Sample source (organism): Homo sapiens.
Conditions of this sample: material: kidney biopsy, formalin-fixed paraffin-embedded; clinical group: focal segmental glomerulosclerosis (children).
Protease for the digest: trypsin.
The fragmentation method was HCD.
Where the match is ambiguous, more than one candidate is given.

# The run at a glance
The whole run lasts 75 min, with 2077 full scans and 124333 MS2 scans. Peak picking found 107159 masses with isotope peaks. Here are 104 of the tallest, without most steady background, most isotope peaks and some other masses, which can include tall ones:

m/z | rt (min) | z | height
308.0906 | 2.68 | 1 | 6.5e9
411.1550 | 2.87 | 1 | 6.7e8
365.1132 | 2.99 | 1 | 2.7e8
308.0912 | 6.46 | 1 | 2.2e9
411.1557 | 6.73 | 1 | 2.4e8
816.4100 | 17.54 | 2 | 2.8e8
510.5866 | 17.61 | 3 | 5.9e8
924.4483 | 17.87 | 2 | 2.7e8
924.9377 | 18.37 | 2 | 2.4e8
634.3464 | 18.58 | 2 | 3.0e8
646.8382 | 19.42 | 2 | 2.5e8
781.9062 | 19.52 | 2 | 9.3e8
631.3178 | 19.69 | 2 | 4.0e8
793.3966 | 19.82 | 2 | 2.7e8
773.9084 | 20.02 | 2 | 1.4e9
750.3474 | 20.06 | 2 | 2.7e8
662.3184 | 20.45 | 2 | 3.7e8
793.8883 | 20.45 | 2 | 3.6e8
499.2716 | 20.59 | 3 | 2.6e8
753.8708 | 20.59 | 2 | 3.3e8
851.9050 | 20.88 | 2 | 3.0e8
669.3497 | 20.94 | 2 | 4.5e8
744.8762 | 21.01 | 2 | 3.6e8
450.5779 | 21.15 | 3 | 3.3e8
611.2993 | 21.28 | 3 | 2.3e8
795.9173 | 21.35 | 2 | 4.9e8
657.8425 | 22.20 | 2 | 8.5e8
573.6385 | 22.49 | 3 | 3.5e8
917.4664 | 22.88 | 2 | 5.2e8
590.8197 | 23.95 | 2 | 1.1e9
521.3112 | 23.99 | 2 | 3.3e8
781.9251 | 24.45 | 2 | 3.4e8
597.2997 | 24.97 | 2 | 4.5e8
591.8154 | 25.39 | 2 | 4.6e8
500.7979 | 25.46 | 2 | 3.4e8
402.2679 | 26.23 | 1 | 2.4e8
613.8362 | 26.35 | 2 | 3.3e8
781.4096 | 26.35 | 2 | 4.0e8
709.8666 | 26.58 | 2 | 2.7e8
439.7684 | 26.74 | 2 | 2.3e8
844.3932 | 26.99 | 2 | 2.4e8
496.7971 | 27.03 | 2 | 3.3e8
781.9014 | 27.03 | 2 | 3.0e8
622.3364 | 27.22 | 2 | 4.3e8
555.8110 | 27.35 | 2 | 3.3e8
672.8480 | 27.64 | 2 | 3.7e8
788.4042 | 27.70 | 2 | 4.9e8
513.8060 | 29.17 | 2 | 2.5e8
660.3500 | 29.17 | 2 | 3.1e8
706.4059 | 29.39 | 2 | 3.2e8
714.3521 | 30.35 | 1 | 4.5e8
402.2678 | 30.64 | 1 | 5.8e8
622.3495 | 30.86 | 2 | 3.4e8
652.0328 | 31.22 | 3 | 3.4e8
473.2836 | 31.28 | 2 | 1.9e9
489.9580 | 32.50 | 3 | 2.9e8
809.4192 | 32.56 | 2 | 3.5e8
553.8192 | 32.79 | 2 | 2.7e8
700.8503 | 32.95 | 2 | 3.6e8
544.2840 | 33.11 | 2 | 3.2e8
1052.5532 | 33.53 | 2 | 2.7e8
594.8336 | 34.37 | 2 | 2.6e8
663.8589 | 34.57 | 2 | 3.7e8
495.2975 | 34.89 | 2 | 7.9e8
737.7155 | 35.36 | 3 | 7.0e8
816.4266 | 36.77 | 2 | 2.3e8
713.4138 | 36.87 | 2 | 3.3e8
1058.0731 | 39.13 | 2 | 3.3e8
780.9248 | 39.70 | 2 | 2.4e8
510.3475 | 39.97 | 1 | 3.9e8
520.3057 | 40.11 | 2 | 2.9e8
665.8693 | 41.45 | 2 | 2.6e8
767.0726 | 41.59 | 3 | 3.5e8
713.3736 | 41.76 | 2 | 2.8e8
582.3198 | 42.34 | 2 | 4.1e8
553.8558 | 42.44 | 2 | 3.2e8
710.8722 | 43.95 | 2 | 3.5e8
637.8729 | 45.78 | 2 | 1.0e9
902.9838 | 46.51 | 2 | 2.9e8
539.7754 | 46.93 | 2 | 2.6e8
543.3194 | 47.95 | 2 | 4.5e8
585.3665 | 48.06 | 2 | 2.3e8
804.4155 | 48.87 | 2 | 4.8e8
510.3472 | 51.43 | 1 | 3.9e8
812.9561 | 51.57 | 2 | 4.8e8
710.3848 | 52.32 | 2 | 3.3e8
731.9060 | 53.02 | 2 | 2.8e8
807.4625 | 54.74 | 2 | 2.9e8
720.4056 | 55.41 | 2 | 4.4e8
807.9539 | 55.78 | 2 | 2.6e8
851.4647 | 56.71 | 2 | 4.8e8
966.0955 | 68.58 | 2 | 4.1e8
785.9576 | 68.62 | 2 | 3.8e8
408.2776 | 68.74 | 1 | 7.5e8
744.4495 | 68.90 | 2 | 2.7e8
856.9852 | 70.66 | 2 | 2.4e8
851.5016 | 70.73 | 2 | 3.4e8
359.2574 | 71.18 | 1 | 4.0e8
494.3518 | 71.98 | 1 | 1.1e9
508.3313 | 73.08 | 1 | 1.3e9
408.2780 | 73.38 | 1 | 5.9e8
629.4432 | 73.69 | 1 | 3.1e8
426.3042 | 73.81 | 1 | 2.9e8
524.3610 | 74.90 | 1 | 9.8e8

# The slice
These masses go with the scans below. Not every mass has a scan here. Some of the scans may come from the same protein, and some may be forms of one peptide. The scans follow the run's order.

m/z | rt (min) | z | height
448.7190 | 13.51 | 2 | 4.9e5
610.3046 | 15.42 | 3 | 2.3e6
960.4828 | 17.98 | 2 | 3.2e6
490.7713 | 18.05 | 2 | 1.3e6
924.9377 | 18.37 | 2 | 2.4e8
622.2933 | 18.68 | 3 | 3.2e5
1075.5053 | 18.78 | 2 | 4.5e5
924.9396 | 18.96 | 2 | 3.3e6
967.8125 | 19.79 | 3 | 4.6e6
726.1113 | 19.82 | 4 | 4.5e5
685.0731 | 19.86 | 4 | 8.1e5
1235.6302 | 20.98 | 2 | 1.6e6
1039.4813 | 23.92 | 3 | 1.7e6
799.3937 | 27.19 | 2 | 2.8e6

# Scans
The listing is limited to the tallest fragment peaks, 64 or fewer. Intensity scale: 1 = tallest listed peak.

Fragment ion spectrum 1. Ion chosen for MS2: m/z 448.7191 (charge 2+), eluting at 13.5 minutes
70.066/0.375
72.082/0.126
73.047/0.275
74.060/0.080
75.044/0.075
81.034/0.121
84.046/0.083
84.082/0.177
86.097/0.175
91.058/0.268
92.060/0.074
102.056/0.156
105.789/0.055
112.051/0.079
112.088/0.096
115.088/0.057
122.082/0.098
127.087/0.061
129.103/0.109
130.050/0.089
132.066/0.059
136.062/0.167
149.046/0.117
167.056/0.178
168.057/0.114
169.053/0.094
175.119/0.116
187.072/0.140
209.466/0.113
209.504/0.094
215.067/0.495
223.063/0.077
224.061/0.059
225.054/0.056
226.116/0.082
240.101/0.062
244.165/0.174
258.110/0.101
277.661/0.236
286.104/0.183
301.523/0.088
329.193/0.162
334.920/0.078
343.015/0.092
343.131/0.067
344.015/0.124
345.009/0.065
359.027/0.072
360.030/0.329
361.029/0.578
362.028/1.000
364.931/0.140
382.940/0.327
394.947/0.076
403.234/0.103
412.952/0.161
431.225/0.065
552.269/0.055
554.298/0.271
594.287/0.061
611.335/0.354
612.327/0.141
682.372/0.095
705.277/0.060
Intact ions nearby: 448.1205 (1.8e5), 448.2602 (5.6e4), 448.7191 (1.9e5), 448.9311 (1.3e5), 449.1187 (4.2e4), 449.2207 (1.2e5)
Best candidate: [Formyl]-GEAGPQGPR (fair)
Marked peaks: y1 at 175.119, y3 at 329.193, y5 at 554.298, y5(2+) at 277.661, y6 at 611.335, y7 at 682.372, b2 at 215.067, b3 at 286.104, b4 at 343.131, b8-17 at 705.277, a2 at 187.072, a3 at 258.110, imm. P at 70.066, imm. E-18 at 84.046, imm. E at 102.056, imm. R-17 at 112.088

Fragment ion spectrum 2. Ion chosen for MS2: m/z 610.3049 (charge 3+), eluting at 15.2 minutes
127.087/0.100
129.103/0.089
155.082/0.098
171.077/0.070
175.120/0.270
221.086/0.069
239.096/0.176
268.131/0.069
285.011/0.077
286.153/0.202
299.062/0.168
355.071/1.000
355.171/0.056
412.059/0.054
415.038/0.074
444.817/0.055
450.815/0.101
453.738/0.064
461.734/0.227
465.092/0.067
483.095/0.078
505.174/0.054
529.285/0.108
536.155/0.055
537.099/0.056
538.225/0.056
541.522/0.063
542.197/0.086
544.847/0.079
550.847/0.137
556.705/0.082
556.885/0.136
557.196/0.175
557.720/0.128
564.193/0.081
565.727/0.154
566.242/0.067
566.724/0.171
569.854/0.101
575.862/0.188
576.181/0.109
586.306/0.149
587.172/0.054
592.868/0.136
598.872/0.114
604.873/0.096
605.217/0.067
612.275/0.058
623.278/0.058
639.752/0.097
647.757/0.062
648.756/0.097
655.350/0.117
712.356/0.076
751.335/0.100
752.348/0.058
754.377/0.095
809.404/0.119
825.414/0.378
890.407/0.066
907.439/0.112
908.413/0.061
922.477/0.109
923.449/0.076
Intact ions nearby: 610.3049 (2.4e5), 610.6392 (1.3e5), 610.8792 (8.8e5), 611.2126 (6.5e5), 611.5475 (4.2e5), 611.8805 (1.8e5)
Best candidate: VGPP[Oxidation]GPSGNAGPP[Oxidation]GP[Oxidation]P[Oxidation]GPAGK (speculative); alternatively VGPP[Oxidation]GPSGNAGPP[Oxidation]GPP[Oxidation]GP[Oxidation]AGK (speculative)
The peaks do not settle the modification site.
Marked peaks, assuming the first: y7 at 655.350, y8 at 712.356, y9 at 825.414, y10 at 922.477, y10(2+) at 461.734, b11 at 907.439, b11-17 at 890.407, a2 at 129.103

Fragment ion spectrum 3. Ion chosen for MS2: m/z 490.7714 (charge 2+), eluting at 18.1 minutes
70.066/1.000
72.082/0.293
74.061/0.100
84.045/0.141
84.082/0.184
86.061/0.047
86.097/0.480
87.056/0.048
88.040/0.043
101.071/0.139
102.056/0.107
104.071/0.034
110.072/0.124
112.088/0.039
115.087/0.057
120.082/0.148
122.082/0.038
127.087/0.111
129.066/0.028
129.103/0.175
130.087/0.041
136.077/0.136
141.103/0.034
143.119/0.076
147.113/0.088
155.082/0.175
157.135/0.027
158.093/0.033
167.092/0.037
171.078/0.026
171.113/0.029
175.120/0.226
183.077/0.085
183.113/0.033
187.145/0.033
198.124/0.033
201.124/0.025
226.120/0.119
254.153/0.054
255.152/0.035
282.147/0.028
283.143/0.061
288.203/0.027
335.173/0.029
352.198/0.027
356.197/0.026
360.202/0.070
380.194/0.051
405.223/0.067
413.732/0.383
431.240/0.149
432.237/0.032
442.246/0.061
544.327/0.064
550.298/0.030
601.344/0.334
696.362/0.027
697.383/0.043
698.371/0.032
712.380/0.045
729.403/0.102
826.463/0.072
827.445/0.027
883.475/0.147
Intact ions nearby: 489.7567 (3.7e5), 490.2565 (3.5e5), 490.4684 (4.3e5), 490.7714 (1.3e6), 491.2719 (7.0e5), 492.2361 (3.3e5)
Best candidate: PGPQGIAGQR (fair); alternatively PGPQGLAGQR (speculative)
Mass alone cannot separate the I and L versions.
Marked peaks, assuming the first: y1 at 175.120, y3 at 360.202, y4 at 431.240, y5 at 544.327, y6 at 601.344, y7 at 729.403, y8 at 826.463, y8(2+) at 413.732, y9 at 883.475, y9(2+) at 442.246, b2 at 155.082, b4 at 380.194, b6 at 550.298, y1-17 at 158.093, y7-17 at 712.380, y8-17(2+) at 405.223, a2 at 127.087, a4 at 352.198, int. AG at 129.066, int. GI-28 at 143.119, int. GI at 171.113, int. PQ-28 at 198.124, int. PQ at 226.120, int. GPQ at 283.143, imm. P at 70.066, imm. Q-17 at 84.045, imm. L/I at 86.097, imm. Q at 101.071, imm. R-17 at 112.088

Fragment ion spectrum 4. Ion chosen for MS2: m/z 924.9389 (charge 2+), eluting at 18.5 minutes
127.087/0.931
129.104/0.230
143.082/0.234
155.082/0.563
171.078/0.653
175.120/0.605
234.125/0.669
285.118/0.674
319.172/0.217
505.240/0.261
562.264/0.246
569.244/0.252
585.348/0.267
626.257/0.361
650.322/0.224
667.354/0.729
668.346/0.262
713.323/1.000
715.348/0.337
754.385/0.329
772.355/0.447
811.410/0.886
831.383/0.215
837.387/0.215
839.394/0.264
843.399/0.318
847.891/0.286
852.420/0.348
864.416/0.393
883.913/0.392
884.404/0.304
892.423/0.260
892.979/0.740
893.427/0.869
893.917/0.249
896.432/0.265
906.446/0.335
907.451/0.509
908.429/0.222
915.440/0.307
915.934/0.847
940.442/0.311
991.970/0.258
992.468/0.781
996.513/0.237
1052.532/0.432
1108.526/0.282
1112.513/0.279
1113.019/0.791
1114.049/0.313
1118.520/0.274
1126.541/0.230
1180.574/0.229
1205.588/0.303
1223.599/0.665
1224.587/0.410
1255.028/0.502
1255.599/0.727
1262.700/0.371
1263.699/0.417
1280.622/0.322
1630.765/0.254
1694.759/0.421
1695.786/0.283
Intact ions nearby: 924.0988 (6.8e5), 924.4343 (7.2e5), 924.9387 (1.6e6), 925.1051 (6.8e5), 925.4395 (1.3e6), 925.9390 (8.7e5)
Best candidate: none found

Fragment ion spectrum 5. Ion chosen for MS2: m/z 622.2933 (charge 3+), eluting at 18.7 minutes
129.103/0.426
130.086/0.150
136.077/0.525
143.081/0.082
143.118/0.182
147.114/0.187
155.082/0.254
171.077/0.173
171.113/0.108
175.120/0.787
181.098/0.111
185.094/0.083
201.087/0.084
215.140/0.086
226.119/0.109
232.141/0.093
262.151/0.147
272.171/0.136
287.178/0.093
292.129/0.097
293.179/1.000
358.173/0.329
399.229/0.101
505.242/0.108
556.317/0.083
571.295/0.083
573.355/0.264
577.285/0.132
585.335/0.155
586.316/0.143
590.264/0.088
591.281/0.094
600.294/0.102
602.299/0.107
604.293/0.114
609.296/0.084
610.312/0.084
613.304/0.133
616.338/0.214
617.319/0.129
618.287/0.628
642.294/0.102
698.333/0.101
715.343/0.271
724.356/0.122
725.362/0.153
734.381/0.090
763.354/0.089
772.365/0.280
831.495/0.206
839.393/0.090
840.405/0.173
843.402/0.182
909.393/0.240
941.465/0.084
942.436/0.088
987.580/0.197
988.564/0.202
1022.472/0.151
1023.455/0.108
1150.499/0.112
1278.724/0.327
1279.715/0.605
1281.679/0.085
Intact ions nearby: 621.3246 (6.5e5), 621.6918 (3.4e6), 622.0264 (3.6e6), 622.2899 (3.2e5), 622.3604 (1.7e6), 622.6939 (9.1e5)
Best candidate: GPP[Oxidation]GP[Oxidation]M[Oxidation]GPP[Oxidation]GLAGPP[Oxidation]GESGR (speculative); alternatively GPP[Oxidation]GPM[Oxidation]GP[Oxidation]P[Oxidation]GLAGPP[Oxidation]GESGR (speculative); alternatively GP[Oxidation]P[Oxidation]GPM[Oxidation]GPP[Oxidation]GLAGPP[Oxidation]GESGR (speculative)
The peaks do not settle the modification site.
Marked peaks, assuming the first: y1 at 175.120, y2 at 232.141, y5 at 505.242, y6 at 618.287, y7 at 715.343, y7(2+) at 358.173, y8 at 772.365, y9 at 843.402, b2 at 155.082, b10 at 909.393, b11 at 1022.472, int. AGP at 226.119

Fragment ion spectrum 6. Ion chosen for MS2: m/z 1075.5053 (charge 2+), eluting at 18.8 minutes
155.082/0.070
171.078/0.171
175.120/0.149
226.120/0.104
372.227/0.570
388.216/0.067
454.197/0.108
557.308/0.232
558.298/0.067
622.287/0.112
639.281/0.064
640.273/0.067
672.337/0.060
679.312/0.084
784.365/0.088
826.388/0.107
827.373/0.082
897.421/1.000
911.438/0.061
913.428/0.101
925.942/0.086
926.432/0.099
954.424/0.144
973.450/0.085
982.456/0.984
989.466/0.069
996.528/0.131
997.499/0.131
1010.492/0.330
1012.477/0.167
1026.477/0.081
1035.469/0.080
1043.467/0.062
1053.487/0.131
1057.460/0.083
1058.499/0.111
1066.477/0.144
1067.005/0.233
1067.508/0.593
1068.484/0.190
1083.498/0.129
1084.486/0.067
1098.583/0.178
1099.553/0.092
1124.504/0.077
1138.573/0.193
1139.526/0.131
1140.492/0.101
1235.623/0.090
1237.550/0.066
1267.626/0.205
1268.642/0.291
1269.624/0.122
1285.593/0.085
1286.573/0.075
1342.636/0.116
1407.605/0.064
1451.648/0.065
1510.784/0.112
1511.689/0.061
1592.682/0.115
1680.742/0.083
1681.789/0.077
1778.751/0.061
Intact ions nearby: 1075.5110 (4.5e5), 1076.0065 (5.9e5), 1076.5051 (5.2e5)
Best candidate: GEP[Oxidation]GPP[Oxidation]GP[Oxidation]AGFAGPP[Oxidation]GADGQPGAK (tentative); alternatively GEP[Oxidation]GP[Oxidation]P[Oxidation]GPAGFAGPP[Oxidation]GADGQPGAK (speculative)
The peaks do not settle the modification site.
Marked peaks, assuming the first: y4 at 372.227, y6 at 557.308, y7 at 672.337, y10 at 913.428, y11 at 1010.492, y12 at 1067.508, y14 at 1285.593, y15 at 1342.636, y20(2+) at 897.421, y21(2+) at 925.942, y22(2+) at 982.456, b5 at 454.197, b13 at 1140.492, b14 at 1237.550, b16 at 1407.605, b20 at 1778.751, y14-18 at 1267.626, y22-18(2+) at 973.450, precursor-18(2+) at 1066.477, int. GP at 155.082, int. P[Oxidation]G at 171.078, int. QP at 226.120

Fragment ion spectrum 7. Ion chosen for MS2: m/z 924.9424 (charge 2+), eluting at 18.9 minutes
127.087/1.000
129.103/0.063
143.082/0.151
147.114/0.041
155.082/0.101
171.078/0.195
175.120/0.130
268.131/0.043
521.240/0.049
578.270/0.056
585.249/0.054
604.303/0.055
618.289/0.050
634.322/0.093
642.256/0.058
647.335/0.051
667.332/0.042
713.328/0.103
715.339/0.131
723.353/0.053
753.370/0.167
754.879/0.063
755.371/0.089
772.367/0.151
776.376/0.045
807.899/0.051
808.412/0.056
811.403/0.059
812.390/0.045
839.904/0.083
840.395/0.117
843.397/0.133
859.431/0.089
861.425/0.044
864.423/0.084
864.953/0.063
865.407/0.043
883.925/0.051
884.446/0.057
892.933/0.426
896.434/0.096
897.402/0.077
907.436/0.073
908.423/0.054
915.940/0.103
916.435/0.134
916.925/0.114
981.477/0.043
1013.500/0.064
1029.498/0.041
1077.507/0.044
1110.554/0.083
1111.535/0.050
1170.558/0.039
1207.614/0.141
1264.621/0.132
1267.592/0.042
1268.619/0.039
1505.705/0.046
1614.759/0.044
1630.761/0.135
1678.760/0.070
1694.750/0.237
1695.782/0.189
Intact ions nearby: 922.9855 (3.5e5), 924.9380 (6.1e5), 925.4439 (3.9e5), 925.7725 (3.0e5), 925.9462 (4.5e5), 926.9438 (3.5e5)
Best candidate: GP[Oxidation]P[Oxidation]GPM[Oxidation]GPPGLAGPP[Oxidation]GESGR (tentative); alternatively GP[Oxidation]P[Oxidation]GP[Oxidation]MGPPGLAGPP[Oxidation]GESGR (speculative); alternatively GPP[Oxidation]GP[Oxidation]M[Oxidation]GPPGLAGPP[Oxidation]GESGR (speculative); alternatively GP[Oxidation]PGP[Oxidation]M[Oxidation]GPPGLAGPP[Oxidation]GESGR (speculative)
The peaks do not settle the modification site.
Marked peaks, assuming the first: y1 at 175.120, y6 at 618.289, y7 at 715.339, y8 at 772.367, y9 at 843.397, y11 at 1013.500, y12 at 1110.554, y13 at 1207.614, y13(2+) at 604.303, y14 at 1264.621, y18 at 1678.760, y18(2+) at 839.904, y19(2+) at 896.434, b2 at 171.078, b7 at 642.256, b12 at 1077.507, y18-64(2+) at 807.899, y19-64(2+) at 864.423, b6-64 at 521.240, a2 at 143.082, precursor-64(2+) at 892.933, precursor-18(2+) at 915.940, precursor-17(2+) at 916.435, int. P[Oxidation]GP at 268.131

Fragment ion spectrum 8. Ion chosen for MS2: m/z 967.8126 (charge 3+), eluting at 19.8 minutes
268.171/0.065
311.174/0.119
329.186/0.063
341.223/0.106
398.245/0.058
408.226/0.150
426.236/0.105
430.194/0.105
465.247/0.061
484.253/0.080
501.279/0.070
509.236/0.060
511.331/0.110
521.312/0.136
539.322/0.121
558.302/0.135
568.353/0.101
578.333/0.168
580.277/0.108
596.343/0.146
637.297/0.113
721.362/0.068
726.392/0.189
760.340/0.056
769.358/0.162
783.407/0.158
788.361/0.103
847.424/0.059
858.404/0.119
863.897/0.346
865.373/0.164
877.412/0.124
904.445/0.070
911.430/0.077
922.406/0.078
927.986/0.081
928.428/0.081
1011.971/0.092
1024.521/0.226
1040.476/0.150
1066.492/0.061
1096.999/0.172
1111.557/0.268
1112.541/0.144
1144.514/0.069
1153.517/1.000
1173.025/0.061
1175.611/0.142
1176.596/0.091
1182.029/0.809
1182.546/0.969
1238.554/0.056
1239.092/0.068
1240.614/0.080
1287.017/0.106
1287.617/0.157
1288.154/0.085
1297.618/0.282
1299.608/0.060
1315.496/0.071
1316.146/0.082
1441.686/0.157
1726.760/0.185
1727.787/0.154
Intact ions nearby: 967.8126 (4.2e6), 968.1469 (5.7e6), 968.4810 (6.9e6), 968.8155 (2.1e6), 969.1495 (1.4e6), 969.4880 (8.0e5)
Best candidate: none found

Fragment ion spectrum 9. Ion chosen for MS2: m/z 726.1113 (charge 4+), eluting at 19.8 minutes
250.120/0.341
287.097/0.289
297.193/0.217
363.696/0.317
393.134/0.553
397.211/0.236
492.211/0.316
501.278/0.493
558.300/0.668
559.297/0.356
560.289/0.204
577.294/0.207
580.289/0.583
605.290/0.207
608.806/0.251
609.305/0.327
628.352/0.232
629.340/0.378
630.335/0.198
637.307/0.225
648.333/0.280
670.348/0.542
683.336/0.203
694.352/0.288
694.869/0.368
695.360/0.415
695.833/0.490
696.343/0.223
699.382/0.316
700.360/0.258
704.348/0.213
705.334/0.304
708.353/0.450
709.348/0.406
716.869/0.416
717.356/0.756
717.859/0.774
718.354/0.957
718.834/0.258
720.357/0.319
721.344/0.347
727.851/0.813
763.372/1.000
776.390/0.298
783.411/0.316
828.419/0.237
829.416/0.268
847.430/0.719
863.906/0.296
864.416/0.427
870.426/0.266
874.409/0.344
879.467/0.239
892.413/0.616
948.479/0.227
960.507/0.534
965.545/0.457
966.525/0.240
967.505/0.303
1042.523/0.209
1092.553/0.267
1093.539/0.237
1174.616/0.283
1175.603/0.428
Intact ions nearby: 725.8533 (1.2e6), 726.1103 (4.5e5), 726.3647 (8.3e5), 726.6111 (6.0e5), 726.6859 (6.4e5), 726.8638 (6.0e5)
Best candidate: GLTGPIGP[Oxidation]P[Oxidation]GPAGAP[Oxidation]GDKGESGP[Oxidation]SGPAGPTGAR (speculative); alternatively GLTGP[Oxidation]IGPP[Oxidation]GPAGAP[Oxidation]GDKGESGP[Oxidation]SGPAGPTGAR (speculative); alternatively GLTGPIGPP[Oxidation]GP[Oxidation]AGAP[Oxidation]GDKGESGP[Oxidation]SGPAGPTGAR (speculative)
The peaks do not settle the modification site.
Marked peaks, assuming the first: y5 at 501.278, y6 at 558.300, y7 at 629.340, y8(2+) at 363.696, y9 at 783.411, y10 at 870.426, y16(2+) at 721.344, y19(2+) at 863.906, b10 at 879.467, b14 at 1175.603, y19(2+) M+1 at 864.416

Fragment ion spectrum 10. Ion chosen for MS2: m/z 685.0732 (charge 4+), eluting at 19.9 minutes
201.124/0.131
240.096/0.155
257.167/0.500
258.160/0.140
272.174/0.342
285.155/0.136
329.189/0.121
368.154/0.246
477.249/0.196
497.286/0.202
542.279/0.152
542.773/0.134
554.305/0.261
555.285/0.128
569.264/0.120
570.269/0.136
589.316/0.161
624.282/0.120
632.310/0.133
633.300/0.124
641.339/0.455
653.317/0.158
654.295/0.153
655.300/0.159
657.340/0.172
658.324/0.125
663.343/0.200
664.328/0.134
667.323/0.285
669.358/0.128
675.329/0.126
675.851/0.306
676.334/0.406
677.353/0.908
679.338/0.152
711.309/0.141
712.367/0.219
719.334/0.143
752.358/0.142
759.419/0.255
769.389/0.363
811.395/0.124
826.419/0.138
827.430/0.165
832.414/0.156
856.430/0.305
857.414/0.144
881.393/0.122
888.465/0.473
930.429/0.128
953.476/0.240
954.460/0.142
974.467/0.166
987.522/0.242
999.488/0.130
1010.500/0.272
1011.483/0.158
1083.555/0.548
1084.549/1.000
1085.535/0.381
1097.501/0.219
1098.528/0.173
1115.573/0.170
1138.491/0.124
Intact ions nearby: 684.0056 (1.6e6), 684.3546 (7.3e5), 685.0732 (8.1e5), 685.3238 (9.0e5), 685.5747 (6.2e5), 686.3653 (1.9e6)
Best candidate: GFSGLQGP[Oxidation]P[Oxidation]GP[Oxidation]P[Oxidation]GSP[Oxidation]GEQGPSGASGPAGPR (speculative)
Marked peaks: y2 at 272.174, y3 at 329.189, y5 at 497.286, y6 at 554.305, y7 at 641.339, y8 at 712.367, y9 at 769.389, y10 at 856.430, y11 at 953.476, y11(2+) at 477.249, y12 at 1010.500, y16(2+) at 719.334, y25(2+) at 1138.491, b10 at 930.429, y9-17 at 752.358, y15-17(2+) at 654.295

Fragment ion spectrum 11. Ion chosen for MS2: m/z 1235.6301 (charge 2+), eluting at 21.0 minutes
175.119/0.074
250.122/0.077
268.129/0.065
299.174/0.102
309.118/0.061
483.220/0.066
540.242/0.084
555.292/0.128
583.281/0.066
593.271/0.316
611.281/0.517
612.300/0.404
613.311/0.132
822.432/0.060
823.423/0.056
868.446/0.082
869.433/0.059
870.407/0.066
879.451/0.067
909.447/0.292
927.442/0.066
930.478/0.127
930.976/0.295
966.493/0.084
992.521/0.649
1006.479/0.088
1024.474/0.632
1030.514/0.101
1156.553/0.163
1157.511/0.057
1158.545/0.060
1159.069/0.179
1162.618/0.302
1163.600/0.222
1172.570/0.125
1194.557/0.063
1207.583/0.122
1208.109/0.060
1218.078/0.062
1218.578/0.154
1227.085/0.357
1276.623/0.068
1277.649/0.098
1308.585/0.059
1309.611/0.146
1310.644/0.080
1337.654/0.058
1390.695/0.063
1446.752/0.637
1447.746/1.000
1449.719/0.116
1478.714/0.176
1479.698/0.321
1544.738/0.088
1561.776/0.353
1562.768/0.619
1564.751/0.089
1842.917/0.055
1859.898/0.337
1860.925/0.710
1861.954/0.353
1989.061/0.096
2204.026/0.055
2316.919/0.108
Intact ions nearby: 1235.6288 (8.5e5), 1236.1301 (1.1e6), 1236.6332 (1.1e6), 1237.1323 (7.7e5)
Best candidate: GPP[Oxidation]GSAGAP[Oxidation]GKDGLNGLP[Oxidation]GPIGP[Oxidation]P[Oxidation]GPR (speculative); alternatively GPP[Oxidation]GSAGAP[Oxidation]GKDGLNGLP[Oxidation]GPIGPP[Oxidation]GP[Oxidation]R (speculative)
The peaks do not settle the modification site.
Marked peaks, assuming the first: y1 at 175.119, y5 at 555.292, y6 at 612.300, y8 at 822.432, y9 at 879.451, y10 at 992.521, y12 at 1162.618, y15 at 1446.752, y16 at 1561.776, y19(2+) at 930.478, b3 at 268.129, b6 at 483.220, b7 at 540.242, b8 at 611.281, b11 at 909.447, b12 at 1024.474, b14 at 1194.557, b17 at 1478.714, y19-17 at 1842.917, b3-18 at 250.122, b8-18 at 593.271, b23-17(2+) at 1006.479, a8 at 583.281, precursor-17(2+) at 1227.085, int. P[Oxidation]GK at 299.174, y15 M+1 at 1447.746, y16 M+1 at 1562.768

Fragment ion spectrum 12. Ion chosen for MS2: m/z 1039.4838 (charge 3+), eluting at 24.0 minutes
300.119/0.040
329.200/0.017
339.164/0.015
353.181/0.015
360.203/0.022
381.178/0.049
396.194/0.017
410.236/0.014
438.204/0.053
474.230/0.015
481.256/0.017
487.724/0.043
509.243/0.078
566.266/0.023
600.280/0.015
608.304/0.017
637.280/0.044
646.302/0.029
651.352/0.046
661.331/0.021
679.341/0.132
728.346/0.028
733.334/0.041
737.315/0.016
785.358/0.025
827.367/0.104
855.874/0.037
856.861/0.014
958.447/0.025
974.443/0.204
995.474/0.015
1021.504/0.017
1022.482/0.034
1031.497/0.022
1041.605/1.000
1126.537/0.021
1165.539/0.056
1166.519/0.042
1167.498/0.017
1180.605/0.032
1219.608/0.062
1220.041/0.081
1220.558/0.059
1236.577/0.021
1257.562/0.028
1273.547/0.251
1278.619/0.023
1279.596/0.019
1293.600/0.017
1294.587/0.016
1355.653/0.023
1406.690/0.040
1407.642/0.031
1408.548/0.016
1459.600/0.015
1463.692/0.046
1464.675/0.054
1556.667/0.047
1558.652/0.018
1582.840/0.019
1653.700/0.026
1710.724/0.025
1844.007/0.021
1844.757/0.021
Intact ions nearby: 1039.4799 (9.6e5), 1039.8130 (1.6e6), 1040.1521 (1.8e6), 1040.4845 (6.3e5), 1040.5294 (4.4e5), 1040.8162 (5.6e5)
Best candidate: GLP[Oxidation]GPP[Oxidation]GAP[Oxidation]GPQGFQGPPGEP[Oxidation]GEP[Oxidation]GASGP[Oxidation]M[Oxidation]GPR (speculative)
Marked peaks: y6 at 646.302, y7 at 733.334, y10 at 974.443, y10(2+) at 487.724, y13 at 1273.547, y13(2+) at 637.280, y15 at 1459.600, y16 at 1556.667, y17 at 1653.700, y17(2+) at 827.367, y18 at 1710.724, y18(2+) at 855.874, b7 at 608.304, b8 at 679.341, b14 at 1278.619, b15 at 1406.690, b16 at 1463.692, y31-18(2+) at 1464.675, b8-18 at 661.331, a8 at 651.352, int. GEP[Oxidation] at 300.119, int. PP[Oxidation]GA at 339.164, int. P[Oxidation]GPP[Oxidation] at 381.178, int. P[Oxidation]GPQGF at 600.280

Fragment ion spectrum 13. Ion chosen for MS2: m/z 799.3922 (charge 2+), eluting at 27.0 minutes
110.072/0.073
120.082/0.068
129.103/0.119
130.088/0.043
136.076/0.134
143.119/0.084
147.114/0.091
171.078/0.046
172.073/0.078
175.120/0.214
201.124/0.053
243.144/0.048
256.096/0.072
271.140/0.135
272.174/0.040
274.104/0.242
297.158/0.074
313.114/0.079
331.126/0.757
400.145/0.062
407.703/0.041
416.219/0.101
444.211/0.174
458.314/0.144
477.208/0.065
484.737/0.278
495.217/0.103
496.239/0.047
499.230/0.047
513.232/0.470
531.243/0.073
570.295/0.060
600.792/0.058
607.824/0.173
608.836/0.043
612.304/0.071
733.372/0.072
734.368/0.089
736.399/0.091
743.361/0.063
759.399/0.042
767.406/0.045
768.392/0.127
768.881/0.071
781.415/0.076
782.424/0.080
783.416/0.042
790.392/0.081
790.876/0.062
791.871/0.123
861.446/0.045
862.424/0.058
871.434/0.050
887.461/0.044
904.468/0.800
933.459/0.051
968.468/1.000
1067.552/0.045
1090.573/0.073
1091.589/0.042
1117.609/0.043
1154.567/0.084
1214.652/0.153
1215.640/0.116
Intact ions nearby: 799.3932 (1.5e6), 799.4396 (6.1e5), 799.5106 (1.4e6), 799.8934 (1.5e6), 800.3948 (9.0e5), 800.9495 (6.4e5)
Best candidate: [Formyl]-STGGISVP[Oxidation]GPMGPSGPR (tentative); alternatively [Formyl]-STGGISVPGPM[Oxidation]GPSGPR (speculative)
The peaks do not settle the modification site.
Marked peaks, assuming the first: y1 at 175.120, y2 at 272.174, y10 at 968.468, y10(2+) at 484.737, y12 at 1154.567, b3 at 274.104, b4 at 331.126, b5 at 444.211, b6 at 531.243, b8 at 743.361, b3-18 at 256.096, b4-18 at 313.114, b6-18 at 513.232, b7-18 at 612.304, a5 at 416.219, precursor-18(2+) at 790.392, precursor-17(2+) at 790.876, int. P[Oxidation]G at 171.078, int. IS at 201.124

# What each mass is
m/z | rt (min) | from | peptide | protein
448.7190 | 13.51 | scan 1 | [Formyl]-GEAGPQGPR (uncertain) | COL1A1, if the peptide is right
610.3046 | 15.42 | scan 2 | VGPP[Oxidation]GPSGNAGPP[Oxidation]GP[Oxidation]P[Oxidation]GPAGK (only a guess) | COL1A1, if the peptide is right
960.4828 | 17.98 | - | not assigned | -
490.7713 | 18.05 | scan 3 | PGPQGIAGQR (I or L uncertain) | COL1A1 (or a close relative)
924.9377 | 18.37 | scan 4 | not assigned | -
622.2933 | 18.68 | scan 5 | GPP[Oxidation]GP[Oxidation]M[Oxidation]GPP[Oxidation]GLAGPP[Oxidation]GESGR (only a guess) | COL1A1, if the peptide is right
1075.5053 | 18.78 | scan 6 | GEP[Oxidation]GPP[Oxidation]GP[Oxidation]AGFAGPP[Oxidation]GADGQPGAK (uncertain) | COL1A1, if the peptide is right
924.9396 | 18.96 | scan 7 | GP[Oxidation]P[Oxidation]GPM[Oxidation]GPPGLAGPP[Oxidation]GESGR (only a guess) | COL1A1, if the peptide is right
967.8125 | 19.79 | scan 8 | not assigned | -
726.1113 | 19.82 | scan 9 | GLTGPIGP[Oxidation]P[Oxidation]GPAGAP[Oxidation]GDKGESGP[Oxidation]SGPAGPTGAR (only a guess) | COL1A1, if the peptide is right
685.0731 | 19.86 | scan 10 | GFSGLQGP[Oxidation]P[Oxidation]GP[Oxidation]P[Oxidation]GSP[Oxidation]GEQGPSGASGPAGPR (only a guess) | COL1A1, if the peptide is right
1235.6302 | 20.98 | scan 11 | GPP[Oxidation]GSAGAP[Oxidation]GKDGLNGLP[Oxidation]GPIGP[Oxidation]P[Oxidation]GPR (only a guess) | COL1A1, if the peptide is right
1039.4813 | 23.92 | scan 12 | GLP[Oxidation]GPP[Oxidation]GAP[Oxidation]GPQGFQGPPGEP[Oxidation]GEP[Oxidation]GASGP[Oxidation]M[Oxidation]GPR (only a guess) | COL1A1, if the peptide is right
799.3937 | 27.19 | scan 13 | [Formyl]-STGGISVP[Oxidation]GPMGPSGPR (site uncertain) | COL1A1

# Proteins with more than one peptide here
- Scans 3 and 13: 2 peptides of Collagen alpha-1(I) chain (COL1A1, P02452). These scans cover residues 171-187 and 949-958 of its 1464 residues. 1 of the peptides could also come from a close relative. Scans 1, 2, 5, 6, 7, 9, 10, 11 and 12 may belong here too.